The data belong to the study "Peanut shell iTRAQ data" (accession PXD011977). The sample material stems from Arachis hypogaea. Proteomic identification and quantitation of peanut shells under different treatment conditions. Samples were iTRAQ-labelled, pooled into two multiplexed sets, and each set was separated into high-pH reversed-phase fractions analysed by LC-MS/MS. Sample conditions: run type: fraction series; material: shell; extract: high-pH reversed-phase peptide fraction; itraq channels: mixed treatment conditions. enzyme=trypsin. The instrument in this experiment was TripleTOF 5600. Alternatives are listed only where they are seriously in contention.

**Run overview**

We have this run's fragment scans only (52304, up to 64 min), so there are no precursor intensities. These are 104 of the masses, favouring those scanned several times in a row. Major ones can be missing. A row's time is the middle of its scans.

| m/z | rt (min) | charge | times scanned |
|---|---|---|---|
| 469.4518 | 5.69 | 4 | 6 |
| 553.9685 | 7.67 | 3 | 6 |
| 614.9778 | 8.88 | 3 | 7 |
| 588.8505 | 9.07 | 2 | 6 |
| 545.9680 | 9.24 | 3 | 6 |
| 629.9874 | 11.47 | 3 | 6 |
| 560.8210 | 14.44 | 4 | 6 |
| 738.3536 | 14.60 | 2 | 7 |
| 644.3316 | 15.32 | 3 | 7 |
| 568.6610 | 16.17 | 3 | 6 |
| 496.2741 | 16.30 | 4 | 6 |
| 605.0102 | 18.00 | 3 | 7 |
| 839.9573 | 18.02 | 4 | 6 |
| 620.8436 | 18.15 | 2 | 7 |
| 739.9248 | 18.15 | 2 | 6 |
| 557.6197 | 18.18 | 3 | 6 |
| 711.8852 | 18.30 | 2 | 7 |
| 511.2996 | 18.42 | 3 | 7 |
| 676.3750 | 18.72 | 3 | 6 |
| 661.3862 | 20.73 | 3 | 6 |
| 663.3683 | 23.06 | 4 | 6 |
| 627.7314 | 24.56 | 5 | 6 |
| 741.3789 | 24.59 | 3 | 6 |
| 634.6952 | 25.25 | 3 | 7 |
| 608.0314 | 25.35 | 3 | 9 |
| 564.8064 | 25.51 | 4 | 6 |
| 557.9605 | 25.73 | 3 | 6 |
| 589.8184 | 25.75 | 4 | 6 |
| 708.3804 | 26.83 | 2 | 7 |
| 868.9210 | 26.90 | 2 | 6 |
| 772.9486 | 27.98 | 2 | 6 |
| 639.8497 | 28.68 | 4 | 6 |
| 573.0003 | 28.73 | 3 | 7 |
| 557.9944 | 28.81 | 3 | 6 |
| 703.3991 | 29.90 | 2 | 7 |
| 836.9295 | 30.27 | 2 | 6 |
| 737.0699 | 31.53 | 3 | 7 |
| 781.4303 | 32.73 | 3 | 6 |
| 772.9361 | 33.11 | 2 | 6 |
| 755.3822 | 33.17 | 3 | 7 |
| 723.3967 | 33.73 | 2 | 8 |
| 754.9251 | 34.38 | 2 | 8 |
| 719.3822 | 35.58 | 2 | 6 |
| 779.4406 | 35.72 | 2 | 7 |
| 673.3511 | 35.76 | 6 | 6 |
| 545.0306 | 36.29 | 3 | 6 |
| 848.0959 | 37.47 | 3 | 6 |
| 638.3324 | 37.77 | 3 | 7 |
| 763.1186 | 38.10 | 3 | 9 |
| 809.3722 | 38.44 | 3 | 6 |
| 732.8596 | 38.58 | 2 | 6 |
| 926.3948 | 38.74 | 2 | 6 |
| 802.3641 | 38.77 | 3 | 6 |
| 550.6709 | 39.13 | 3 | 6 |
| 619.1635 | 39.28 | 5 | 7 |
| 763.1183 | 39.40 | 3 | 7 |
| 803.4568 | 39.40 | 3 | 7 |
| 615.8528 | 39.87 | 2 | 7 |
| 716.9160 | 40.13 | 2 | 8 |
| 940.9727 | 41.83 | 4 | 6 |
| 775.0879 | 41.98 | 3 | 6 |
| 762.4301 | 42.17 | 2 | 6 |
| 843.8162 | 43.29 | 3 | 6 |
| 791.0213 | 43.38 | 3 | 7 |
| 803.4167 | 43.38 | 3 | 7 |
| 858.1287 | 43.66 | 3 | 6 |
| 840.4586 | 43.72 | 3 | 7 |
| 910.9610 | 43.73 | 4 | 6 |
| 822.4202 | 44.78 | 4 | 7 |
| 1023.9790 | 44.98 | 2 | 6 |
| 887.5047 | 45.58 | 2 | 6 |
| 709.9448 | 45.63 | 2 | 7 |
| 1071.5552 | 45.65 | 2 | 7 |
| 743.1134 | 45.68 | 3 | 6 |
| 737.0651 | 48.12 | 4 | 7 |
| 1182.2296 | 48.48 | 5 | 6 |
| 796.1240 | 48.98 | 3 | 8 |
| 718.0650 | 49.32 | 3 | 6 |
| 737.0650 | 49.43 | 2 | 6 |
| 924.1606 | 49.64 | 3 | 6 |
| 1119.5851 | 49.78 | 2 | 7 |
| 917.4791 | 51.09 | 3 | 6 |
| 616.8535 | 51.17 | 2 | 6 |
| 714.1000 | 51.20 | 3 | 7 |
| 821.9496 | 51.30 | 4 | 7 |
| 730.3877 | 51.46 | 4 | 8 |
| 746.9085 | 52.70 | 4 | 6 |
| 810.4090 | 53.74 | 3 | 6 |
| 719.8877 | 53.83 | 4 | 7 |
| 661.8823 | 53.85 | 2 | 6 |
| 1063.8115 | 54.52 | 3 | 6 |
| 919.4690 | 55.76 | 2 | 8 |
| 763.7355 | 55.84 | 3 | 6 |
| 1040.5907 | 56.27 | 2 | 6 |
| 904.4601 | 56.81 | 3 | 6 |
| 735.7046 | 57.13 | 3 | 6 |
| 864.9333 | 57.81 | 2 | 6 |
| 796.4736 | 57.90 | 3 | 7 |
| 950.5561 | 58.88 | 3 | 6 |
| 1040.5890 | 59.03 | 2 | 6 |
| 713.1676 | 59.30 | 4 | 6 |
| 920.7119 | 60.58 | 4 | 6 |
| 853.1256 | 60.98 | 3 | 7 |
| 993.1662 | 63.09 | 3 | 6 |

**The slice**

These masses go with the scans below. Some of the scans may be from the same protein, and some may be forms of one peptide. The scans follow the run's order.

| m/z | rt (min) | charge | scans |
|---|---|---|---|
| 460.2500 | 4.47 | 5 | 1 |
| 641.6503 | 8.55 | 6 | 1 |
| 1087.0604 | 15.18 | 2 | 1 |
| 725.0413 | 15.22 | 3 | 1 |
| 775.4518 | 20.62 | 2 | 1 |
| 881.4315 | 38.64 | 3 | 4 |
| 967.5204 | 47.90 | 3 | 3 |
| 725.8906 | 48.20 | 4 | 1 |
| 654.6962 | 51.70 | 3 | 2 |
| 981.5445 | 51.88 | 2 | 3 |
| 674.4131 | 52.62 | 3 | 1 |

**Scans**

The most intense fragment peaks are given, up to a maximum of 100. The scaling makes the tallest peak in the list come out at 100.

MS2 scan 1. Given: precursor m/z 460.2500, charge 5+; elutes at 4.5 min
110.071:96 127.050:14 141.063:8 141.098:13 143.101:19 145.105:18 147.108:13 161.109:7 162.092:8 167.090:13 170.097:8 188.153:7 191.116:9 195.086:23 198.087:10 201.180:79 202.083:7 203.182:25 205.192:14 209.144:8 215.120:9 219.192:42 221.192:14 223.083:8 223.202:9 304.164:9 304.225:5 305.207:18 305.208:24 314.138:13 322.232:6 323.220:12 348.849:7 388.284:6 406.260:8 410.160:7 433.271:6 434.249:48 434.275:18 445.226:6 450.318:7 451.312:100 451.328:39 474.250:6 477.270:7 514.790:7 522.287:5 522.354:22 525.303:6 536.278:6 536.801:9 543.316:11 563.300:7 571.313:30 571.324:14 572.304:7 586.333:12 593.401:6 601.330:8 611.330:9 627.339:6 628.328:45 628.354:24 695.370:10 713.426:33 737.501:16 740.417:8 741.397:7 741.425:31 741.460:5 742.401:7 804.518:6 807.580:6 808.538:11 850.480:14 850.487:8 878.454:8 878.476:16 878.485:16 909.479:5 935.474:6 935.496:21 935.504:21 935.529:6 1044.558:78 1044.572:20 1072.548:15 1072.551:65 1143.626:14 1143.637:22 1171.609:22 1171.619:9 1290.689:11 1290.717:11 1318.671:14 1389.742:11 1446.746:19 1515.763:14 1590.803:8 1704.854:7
Likeliest peptide: [iTRAQ8plex]-EHGIHGHVFAGSGNAAK[iTRAQ8plex]
Reliability: confident
Source protein: Bacterial surface antigen (D15) domain-containing protein (Ahy_A07g031825, A0A445C564)
Annotation:
* 451.312 = y1
* 522.354 = y2
* 593.401 = y3
* 434.249 = b1
* 571.313 = b2
* 628.328 = b3
* 741.425 = b4
* 878.476 = b5
* 935.496 = b6
* 1072.551 = b7
* 1171.619 = b8
* 1318.671 = b9
* 1389.742 = b10
* 695.370 = b10++
* 1446.746 = b11
* 1590.803 = b13
* 1704.854 = b14
* 1515.763 = b12-H2O
* 406.260 = a1
* 543.316 = a2
* 713.426 = a4
* 850.480 = a5
* 1044.558 = a7
* 1143.626 = a8
* 1290.689 = a9
* 202.083 = internal GSG
* 445.226 = internal HGIH
* 110.071 = imm. H

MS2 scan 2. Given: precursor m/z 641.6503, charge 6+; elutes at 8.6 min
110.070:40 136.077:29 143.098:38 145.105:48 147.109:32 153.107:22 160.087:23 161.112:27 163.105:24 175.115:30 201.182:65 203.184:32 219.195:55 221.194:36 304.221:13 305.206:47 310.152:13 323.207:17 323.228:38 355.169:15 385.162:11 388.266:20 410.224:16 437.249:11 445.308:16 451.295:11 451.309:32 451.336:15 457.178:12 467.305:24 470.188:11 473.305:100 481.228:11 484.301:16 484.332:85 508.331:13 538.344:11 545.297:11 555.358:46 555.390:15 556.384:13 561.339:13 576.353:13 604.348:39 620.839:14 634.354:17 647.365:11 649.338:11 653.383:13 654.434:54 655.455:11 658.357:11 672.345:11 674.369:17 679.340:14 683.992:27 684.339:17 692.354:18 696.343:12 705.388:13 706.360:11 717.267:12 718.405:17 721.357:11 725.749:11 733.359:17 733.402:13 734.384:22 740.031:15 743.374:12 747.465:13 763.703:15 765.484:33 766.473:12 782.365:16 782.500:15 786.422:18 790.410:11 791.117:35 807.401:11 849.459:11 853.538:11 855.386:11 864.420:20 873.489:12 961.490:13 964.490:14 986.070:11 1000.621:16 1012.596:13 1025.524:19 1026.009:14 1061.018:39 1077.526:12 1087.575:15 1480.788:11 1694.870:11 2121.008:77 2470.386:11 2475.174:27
Likeliest peptide: [iTRAQ8plex]-SN[Deamidated]TEAEHRK[iTRAQ8plex]EEEAPAGEDEDTGAQVAPIVR
Reliability: likely
Source protein: Uncharacterized protein (Ahy_B02g058933, A0A445AFS3), if the peptide is right
Annotation:
* 484.332 = y4
* 555.358 = y5
* 654.434 = y6
* 782.500 = y7
* 853.538 = y8
* 1025.524 = b12++
* 1061.018 = b13++
* 740.031 = b14+++
* 2475.174 = b17
* 467.305 = y4-NH3
* 538.344 = y5-NH3
* 110.070 = imm. H

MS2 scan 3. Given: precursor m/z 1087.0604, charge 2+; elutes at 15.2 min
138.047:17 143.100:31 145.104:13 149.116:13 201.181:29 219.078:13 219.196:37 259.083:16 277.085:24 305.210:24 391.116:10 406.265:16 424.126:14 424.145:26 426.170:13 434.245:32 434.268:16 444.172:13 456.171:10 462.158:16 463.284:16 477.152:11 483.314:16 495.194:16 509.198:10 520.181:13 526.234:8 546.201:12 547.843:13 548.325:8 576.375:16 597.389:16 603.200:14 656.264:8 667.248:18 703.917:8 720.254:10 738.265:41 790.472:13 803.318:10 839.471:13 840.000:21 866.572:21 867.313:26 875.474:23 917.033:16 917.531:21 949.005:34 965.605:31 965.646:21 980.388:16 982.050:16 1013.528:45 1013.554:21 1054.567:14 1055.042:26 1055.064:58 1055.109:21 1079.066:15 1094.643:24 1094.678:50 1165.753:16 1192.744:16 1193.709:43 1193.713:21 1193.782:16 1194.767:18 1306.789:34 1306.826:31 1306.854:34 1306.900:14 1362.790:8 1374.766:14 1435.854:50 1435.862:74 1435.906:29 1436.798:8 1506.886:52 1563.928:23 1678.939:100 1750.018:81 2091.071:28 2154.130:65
Likeliest peptide: [iTRAQ8plex]-EK[iTRAQ8plex]VEVIEAGDAM[Oxidation]EE
Reliability: confident
Source protein: proteasome endopeptidase complex (Ahy_A05g023278, A0A445D336)
Annotation:
* 424.145 = y3
* 738.265 = y7
* 867.313 = y8
* 980.388 = y9
* 866.572 = b2
* 965.605 = b3
* 1094.678 = b4
* 1193.713 = b5
* 1306.826 = b6
* 1435.862 = b7
* 1506.886 = b8
* 1563.928 = b9
* 1678.939 = b10
* 1750.018 = b11
* 949.005 = b12++
* 1013.528 = b13++
* 720.254 = y7-H2O
* 406.265 = a1
* 1055.064 = precursor-CH4SO++

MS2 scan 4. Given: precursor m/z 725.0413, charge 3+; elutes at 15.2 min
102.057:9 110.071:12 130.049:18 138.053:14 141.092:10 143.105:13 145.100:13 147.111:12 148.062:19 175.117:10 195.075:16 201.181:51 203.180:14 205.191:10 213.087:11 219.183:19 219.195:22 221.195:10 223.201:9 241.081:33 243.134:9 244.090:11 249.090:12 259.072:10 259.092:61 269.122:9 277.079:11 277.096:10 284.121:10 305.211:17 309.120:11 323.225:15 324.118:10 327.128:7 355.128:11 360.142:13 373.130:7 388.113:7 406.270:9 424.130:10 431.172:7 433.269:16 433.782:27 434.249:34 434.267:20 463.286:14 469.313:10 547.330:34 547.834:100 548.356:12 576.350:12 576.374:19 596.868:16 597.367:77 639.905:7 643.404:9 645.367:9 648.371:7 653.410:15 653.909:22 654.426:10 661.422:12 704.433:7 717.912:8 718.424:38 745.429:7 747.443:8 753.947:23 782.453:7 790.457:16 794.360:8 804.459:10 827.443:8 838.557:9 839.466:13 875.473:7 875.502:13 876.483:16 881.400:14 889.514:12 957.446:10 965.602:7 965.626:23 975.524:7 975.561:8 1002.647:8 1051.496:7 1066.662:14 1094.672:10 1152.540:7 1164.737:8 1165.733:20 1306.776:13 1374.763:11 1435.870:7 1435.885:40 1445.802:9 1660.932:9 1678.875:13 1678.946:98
The same neutral mass as scan 3, in a different charge state and at about the same time. Recurring here: scan 3's b3, b4, b7 and b10.
Likeliest peptide: [iTRAQ8plex]-EK[iTRAQ8plex]VEVIEAGDAM[Oxidation]EE
Reliability: confident
Source protein: proteasome endopeptidase complex (Ahy_A05g023278, A0A445D336)
Annotation:
* 148.062 = y1
* 277.096 = y2
* 424.130 = y3
* 434.249 = b1
* 433.782 = b2++
* 965.626 = b3
* 1094.672 = b4
* 547.834 = b4++
* 597.367 = b5++
* 653.909 = b6++
* 1435.870 = b7
* 718.424 = b7++
* 753.947 = b8++
* 782.453 = b9++
* 1678.946 = b10
* 875.502 = b11++
* 130.049 = y1-H2O
* 259.092 = y2-H2O
* 431.172 = y4-CH4SO
* 745.429 = b8-NH3++
* 1660.932 = b10-H2O
* 838.557 = a2
* 1066.662 = a4
* 244.090 = internal AGD
* 373.130 = internal EAGD
* 305.211 = intact tag

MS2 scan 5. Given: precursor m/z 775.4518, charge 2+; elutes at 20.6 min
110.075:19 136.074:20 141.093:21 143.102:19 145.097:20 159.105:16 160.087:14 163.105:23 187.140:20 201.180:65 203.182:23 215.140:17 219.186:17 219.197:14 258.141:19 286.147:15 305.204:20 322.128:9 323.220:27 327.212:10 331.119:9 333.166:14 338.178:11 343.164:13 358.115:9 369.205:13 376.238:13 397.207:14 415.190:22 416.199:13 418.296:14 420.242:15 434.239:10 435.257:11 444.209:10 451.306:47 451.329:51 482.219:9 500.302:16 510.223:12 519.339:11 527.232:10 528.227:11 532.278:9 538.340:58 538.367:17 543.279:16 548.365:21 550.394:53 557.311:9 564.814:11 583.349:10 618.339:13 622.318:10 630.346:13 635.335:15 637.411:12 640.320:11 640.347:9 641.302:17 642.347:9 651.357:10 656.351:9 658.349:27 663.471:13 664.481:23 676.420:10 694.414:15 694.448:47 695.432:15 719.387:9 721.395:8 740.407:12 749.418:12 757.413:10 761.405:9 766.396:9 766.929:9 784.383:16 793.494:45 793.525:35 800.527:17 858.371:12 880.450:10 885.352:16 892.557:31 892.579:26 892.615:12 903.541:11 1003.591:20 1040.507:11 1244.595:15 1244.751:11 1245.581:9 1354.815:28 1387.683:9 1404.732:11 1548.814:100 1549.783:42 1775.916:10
Likeliest peptide: TLTDNLVVGVSK[iTRAQ8plex]
Reliability: confident
Source protein: Large ribosomal subunit protein uL6c (Ahy_B02g060422, A0A445AIG8)
Annotation:
* 538.340 = y2
* 637.411 = y3
* 694.448 = y4
* 793.494 = y5
* 892.579 = y6
* 215.140 = b2
* 658.349 = b6
* 757.413 = b7
* 676.420 = y4-H2O
* 528.227 = b5-NH3
* 640.320 = b6-H2O
* 641.302 = b6-NH3
* 630.346 = a6

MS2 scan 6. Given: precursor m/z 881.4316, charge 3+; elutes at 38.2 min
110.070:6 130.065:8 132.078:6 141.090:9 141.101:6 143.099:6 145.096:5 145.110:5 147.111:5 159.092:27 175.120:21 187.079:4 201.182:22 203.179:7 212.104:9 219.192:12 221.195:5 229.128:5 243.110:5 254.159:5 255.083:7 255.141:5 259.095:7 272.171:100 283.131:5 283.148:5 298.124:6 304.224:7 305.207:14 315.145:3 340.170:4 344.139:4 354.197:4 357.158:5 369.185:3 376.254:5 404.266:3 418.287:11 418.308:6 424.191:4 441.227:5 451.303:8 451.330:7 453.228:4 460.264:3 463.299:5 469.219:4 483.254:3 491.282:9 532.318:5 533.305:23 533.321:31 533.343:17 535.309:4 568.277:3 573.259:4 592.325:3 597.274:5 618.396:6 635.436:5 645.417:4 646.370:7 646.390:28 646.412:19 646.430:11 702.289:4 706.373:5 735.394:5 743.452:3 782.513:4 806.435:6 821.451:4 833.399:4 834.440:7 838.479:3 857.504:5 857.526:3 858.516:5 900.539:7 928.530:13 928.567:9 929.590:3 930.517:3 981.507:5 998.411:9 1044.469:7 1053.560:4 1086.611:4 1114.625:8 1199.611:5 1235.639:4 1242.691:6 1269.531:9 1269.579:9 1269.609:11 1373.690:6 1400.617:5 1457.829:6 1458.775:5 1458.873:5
Likeliest peptide: [iTRAQ8plex]-LDIPNAWQMPQGGIDEGEDPR
Reliability: confident
Source protein: Nudix hydrolase 26 (DS421_19g662460, A0A6B9VE69)
Annotation:
* 175.120 = y1
* 272.171 = y2
* 573.259 = y5
* 1044.469 = y10
* 1269.579 = y12
* 1400.617 = y13
* 533.321 = b2
* 646.412 = b3
* 743.452 = b4
* 857.504 = b5
* 928.530 = b6
* 1114.625 = b7
* 1242.691 = b8
* 255.141 = y2-NH3
* 369.185 = y3-H2O
* 243.110 = internal QGG
* 357.158 = internal QMP
* 469.219 = internal PNAW
* 568.277 = internal PQGGID
* 159.092 = imm. W

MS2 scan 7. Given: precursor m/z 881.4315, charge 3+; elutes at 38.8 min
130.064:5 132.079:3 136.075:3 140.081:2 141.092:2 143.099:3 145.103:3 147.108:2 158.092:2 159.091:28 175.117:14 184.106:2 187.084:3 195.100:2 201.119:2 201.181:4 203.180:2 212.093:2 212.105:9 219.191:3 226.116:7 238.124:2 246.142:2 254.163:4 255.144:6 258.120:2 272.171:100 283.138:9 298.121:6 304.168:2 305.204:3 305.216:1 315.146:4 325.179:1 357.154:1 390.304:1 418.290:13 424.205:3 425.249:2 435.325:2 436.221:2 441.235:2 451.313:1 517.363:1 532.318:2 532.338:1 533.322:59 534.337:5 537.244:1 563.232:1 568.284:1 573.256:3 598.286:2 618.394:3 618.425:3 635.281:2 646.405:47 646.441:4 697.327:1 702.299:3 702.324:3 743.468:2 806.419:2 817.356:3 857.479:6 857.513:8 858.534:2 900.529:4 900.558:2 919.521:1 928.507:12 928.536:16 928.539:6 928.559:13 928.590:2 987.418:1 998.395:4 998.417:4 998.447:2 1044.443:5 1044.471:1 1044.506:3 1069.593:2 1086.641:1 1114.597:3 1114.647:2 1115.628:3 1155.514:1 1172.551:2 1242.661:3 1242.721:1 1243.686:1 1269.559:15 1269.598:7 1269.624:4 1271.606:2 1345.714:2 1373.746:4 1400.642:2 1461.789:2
Same precursor as scan 6. Shared peaks include scan 6's b4, b5, b6, y1, y2, y5, y10 and y12.
Likeliest peptide: [iTRAQ8plex]-LDIPNAWQMPQGGIDEGEDPR
Reliability: confident
Source protein: Nudix hydrolase 26 (DS421_19g662460, A0A6B9VE69)
Annotation:
* 175.117 = y1
* 272.171 = y2
* 573.256 = y5
* 702.299 = y6
* 987.418 = y9
* 1044.471 = y10
* 1269.559 = y12
* 635.281 = y12++
* 418.290 = b1
* 533.322 = b2
* 646.405 = b3
* 743.468 = b4
* 857.513 = b5
* 928.539 = b6
* 1114.597 = b7
* 1242.661 = b8
* 1373.746 = b9
* 158.092 = y1-NH3
* 255.144 = y2-NH3
* 1155.514 = y11-NH3
* 390.304 = a1
* 618.425 = a3
* 1345.714 = a9
* 226.116 = internal PQ
* 258.120 = internal AW
* 283.138 = internal PNA
* 315.146 = internal WQ
* 357.154 = internal QMP
* 159.091 = imm. W

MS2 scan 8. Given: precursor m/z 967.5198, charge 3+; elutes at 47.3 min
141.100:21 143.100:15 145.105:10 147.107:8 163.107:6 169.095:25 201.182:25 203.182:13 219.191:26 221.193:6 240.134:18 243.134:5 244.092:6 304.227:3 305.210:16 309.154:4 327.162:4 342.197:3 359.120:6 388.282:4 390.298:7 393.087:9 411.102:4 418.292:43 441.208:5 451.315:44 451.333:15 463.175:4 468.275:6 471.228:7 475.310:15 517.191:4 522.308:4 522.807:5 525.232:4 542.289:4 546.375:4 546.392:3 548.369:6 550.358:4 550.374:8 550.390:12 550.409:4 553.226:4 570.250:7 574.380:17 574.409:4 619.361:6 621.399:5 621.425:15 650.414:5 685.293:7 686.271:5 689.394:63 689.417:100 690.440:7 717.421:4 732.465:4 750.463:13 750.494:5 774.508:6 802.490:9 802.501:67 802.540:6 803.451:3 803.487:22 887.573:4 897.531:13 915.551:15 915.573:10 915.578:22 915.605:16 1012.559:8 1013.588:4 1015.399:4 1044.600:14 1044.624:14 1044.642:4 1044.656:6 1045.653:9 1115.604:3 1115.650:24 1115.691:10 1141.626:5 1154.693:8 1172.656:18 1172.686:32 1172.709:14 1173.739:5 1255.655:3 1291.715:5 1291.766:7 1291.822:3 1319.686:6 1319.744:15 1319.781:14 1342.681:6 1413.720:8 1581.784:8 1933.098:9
Likeliest peptide: [iTRAQ8plex]-LGVDIIEAGFPAASNEDFEAVK[iTRAQ8plex]
Reliability: confident
Source protein: 2-isopropylmalate synthase (Ahy_B09g099473, A0A444XTV0)
Annotation:
* 451.315 = y1
* 550.390 = y2
* 621.425 = y3
* 750.463 = y4
* 897.531 = y5
* 1012.559 = y6
* 1141.626 = y7
* 1255.655 = y8
* 1342.681 = y9
* 1413.720 = y10
* 1581.784 = y12
* 418.292 = b1
* 475.310 = b2
* 574.380 = b3
* 689.417 = b4
* 802.501 = b5
* 915.578 = b6
* 1044.624 = b7
* 1115.650 = b8
* 1172.686 = b9
* 1319.744 = b10
* 732.465 = y4-H2O
* 1154.693 = b9-H2O
* 390.298 = a1
* 546.392 = a3
* 240.134 = internal PAA
* 243.134 = internal IE
* 244.092 = internal NE
* 359.120 = internal NED
* 441.208 = internal PAASN
* 570.250 = internal PAASNE
* 305.210 = intact tag

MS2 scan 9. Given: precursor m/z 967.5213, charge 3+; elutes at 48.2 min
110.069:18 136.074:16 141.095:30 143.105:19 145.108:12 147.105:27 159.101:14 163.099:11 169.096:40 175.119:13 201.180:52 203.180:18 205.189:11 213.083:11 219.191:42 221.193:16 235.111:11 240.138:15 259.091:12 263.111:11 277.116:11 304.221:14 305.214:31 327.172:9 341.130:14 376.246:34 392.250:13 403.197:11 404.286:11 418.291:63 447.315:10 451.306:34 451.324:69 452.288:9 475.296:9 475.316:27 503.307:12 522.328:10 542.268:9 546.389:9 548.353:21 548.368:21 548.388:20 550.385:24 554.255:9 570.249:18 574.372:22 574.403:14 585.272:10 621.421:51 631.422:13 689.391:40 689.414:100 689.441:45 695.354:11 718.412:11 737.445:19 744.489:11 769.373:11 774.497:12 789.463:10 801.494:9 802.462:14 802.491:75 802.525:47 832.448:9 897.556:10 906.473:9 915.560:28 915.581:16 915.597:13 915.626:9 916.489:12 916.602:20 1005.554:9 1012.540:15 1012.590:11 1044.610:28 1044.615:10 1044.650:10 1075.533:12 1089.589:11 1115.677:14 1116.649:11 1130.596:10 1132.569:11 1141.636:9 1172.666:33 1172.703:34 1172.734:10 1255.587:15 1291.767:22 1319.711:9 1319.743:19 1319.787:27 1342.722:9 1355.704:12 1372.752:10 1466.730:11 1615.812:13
The same precursor as scan 8. Shared peaks include scan 8's b5, b6, b7, b9, b10, y1, y2 and y3.
Likeliest peptide: [iTRAQ8plex]-LGVDIIEAGFPAASNEDFEAVK[iTRAQ8plex]
Reliability: confident
Source protein: 2-isopropylmalate synthase (Ahy_B09g099473, A0A444XTV0)
Annotation:
* 451.324 = y1
* 550.385 = y2
* 621.421 = y3
* 418.291 = b1
* 475.316 = b2
* 689.414 = b4
* 802.491 = b5
* 915.581 = b6
* 1044.615 = b7
* 1115.677 = b8
* 1172.666 = b9
* 1319.743 = b10
* 1466.730 = y11-H2O
* 897.556 = b6-H2O
* 447.315 = a2
* 546.389 = a3
* 774.497 = a5
* 570.249 = internal PAASNE
* 305.214 = intact tag

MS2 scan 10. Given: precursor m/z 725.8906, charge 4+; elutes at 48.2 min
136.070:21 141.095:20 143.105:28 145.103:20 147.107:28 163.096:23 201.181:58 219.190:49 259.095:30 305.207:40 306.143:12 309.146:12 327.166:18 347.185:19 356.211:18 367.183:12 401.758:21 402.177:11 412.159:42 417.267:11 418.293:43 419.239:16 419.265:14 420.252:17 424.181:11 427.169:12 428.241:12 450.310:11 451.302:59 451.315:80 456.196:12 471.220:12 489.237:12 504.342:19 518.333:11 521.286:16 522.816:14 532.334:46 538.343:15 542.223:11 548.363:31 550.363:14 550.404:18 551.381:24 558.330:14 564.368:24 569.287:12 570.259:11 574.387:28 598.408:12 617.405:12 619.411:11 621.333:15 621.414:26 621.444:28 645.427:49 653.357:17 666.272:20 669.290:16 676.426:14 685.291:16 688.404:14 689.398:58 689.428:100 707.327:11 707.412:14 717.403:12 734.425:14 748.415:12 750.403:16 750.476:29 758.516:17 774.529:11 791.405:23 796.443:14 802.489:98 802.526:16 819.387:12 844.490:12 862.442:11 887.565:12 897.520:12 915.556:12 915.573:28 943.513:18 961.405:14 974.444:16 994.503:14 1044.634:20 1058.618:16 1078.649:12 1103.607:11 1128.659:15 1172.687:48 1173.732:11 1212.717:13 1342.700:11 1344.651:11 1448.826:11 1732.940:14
Same neutral mass as scan 8, in a different charge state. Recurring here: scan 8's b6, b7, b9, y1, y3, y4, y5 and y9.
Likeliest peptide: [iTRAQ8plex]-LGVDIIEAGFPAASNEDFEAVK[iTRAQ8plex]
Reliability: confident
Source protein: 2-isopropylmalate synthase (Ahy_B09g099473, A0A444XTV0)
Annotation:
* 451.315 = y1
* 621.414 = y3
* 750.476 = y4
* 897.520 = y5
* 1342.700 = y9
* 791.405 = y12++
* 418.293 = b1
* 574.387 = b3
* 802.489 = b5
* 915.573 = b6
* 1044.634 = b7
* 1172.687 = b9
* 327.166 = internal PAAS

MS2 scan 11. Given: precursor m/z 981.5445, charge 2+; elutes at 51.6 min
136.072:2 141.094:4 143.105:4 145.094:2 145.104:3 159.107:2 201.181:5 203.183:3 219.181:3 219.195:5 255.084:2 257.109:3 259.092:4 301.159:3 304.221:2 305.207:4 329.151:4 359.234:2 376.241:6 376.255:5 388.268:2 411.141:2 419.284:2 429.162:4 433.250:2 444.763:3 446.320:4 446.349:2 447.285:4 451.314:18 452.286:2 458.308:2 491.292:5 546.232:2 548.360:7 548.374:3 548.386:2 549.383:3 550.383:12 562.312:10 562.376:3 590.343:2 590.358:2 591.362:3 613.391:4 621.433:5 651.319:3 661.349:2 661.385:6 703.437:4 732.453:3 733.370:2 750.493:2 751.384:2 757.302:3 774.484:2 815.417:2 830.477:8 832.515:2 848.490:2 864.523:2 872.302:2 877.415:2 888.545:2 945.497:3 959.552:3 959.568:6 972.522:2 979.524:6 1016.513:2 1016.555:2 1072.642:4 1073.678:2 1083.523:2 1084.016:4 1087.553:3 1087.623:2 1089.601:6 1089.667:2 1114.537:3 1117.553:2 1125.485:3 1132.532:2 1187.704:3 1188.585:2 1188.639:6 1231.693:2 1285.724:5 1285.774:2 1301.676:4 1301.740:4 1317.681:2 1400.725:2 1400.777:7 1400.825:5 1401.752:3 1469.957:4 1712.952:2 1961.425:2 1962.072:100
Likeliest peptide: [iTRAQ8plex]-AADVITAAN[Deamidated]TAAEVALR
Reliability: probable
Source protein: ERBB-3 BINDING PROTEIN 1 (Ahy_B04g071034, A0A444ZJQ9)
Annotation:
* 359.234 = y3
* 458.308 = y4
* 830.477 = y8
* 945.497 = y9
* 1016.555 = y10
* 1087.553 = y11
* 1188.639 = y12
* 1400.777 = y14
* 376.255 = b1
* 447.285 = b2
* 562.312 = b3
* 661.385 = b4
* 419.284 = a2
* 972.522 = precursor-H2O++
* 1962.072 = precursor

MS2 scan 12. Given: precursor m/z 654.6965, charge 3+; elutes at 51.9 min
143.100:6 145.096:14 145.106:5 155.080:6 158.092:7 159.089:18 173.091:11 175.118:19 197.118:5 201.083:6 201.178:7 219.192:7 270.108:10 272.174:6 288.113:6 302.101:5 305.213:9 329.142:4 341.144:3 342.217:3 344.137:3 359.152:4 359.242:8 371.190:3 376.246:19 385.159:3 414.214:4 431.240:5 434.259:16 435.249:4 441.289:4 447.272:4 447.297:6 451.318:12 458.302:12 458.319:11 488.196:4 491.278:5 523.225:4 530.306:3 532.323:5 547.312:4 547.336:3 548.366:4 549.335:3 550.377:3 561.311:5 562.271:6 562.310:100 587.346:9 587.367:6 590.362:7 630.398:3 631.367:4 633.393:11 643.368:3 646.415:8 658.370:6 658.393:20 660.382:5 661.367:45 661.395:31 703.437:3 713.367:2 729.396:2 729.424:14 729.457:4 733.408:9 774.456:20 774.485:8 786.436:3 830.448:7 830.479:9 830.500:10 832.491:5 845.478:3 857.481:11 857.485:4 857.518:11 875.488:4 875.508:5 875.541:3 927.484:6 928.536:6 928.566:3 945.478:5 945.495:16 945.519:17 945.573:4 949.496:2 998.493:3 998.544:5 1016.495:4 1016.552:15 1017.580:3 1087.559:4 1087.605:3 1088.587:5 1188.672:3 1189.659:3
Same neutral mass as scan 11, at another charge and at about the same time. The peaks in common include that scan's b3, b4, y3, y4, y8, y9, y10 and y11.
Likeliest peptide: [iTRAQ8plex]-AADVITAAN[Deamidated]TAAEVALR
Reliability: confident
Source protein: ERBB-3 BINDING PROTEIN 1 (Ahy_B04g071034, A0A444ZJQ9)
Annotation:
* 175.118 = y1
* 359.242 = y3
* 458.302 = y4
* 587.346 = y5
* 658.393 = y6
* 729.424 = y7
* 830.479 = y8
* 945.495 = y9
* 1016.552 = y10
* 1087.559 = y11
* 376.246 = b1
* 562.310 = b3
* 661.395 = b4
* 774.456 = b5
* 875.508 = b6
* 1017.580 = b8
* 158.092 = y1-NH3
* 342.217 = y3-NH3
* 441.289 = y4-NH3
* 927.484 = y9-H2O
* 998.544 = y10-H2O
* 643.368 = b4-H2O
* 857.518 = b6-H2O
* 928.536 = b7-H2O
* 145.096 = internal TA-CO
* 155.080 = internal TA-H2O
* 173.091 = internal TA
* 359.152 = internal TAAN[Deamidated]
* 371.190 = internal AAEV
* 305.213 = intact tag

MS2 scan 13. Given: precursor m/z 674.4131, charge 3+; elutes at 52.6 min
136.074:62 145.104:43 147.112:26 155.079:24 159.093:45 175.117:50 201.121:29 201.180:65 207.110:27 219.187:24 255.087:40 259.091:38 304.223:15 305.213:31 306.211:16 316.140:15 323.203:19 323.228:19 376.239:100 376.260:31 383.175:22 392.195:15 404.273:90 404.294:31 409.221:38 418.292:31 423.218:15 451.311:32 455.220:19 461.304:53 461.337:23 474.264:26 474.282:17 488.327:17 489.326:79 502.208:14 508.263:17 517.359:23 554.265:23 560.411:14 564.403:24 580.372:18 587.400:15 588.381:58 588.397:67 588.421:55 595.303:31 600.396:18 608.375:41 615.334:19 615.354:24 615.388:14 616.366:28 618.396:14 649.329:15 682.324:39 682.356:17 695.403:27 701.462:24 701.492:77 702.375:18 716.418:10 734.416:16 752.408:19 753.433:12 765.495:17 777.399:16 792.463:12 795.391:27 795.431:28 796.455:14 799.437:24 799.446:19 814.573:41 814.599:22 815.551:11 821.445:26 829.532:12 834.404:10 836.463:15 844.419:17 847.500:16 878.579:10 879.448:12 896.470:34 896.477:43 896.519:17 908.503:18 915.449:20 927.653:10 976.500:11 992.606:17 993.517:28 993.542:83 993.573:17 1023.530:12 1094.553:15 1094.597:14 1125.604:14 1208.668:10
Likeliest peptide: [iTRAQ8plex]-AIVLLITPPPIDEVAR
Reliability: confident
Source protein: Uncharacterized protein (Ahy_B03g063129, A0A444ZWR9)
Annotation:
* 175.117 = y1
* 474.264 = y4
* 702.375 = y6
* 799.437 = y7
* 896.477 = y8
* 993.542 = y9
* 1094.597 = y10
* 489.326 = b2
* 588.397 = b3
* 701.492 = b4
* 814.573 = b5
* 927.653 = b6
* 879.448 = y8-NH3
* 976.500 = y9-NH3
* 461.337 = a2
* 560.411 = a3
* 305.213 = intact tag

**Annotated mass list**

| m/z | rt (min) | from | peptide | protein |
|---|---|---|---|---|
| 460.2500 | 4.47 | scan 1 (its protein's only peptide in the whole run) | [iTRAQ8plex]-EHGIHGHVFAGSGNAAK[iTRAQ8plex] | Bacterial surface antigen (D15) domain-containing protein (A0A445C564) (rests on one peptide) |
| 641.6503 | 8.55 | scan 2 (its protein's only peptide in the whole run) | [iTRAQ8plex]-SN[Deamidated]TEAEHRK[iTRAQ8plex]EEEAPAGEDEDTGAQVAPIVR (uncertain) | Uncharacterized protein (A0A445AFS3), if the peptide is right (rests on one peptide) |
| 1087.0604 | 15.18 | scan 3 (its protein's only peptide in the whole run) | [iTRAQ8plex]-EK[iTRAQ8plex]VEVIEAGDAM[Oxidation]EE | proteasome endopeptidase complex (A0A445D336) (rests on one peptide) |
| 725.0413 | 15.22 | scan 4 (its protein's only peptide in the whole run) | [iTRAQ8plex]-EK[iTRAQ8plex]VEVIEAGDAM[Oxidation]EE | proteasome endopeptidase complex (A0A445D336) (rests on one peptide) |
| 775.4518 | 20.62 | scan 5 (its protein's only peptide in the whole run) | TLTDNLVVGVSK[iTRAQ8plex] | Large ribosomal subunit protein uL6c (A0A445AIG8) (rests on one peptide) |
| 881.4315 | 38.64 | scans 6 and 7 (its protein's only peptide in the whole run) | [iTRAQ8plex]-LDIPNAWQMPQGGIDEGEDPR | Nudix hydrolase 26 (A0A6B9VE69) (rests on one peptide) |
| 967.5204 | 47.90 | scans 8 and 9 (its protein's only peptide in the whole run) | [iTRAQ8plex]-LGVDIIEAGFPAASNEDFEAVK[iTRAQ8plex] | 2-isopropylmalate synthase (A0A444XTV0) (rests on one peptide) |
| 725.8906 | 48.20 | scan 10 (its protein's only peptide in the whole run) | [iTRAQ8plex]-LGVDIIEAGFPAASNEDFEAVK[iTRAQ8plex] | 2-isopropylmalate synthase (A0A444XTV0) (rests on one peptide) |
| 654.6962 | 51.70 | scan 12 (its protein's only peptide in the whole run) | [iTRAQ8plex]-AADVITAAN[Deamidated]TAAEVALR | ERBB-3 BINDING PROTEIN 1 (A0A444ZJQ9) (rests on one peptide) |
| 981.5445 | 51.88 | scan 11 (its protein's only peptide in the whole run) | [iTRAQ8plex]-AADVITAAN[Deamidated]TAAEVALR | ERBB-3 BINDING PROTEIN 1 (A0A444ZJQ9) (rests on one peptide) |
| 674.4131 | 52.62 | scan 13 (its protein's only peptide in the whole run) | [iTRAQ8plex]-AIVLLITPPPIDEVAR | Uncharacterized protein (A0A444ZWR9) (rests on one peptide) |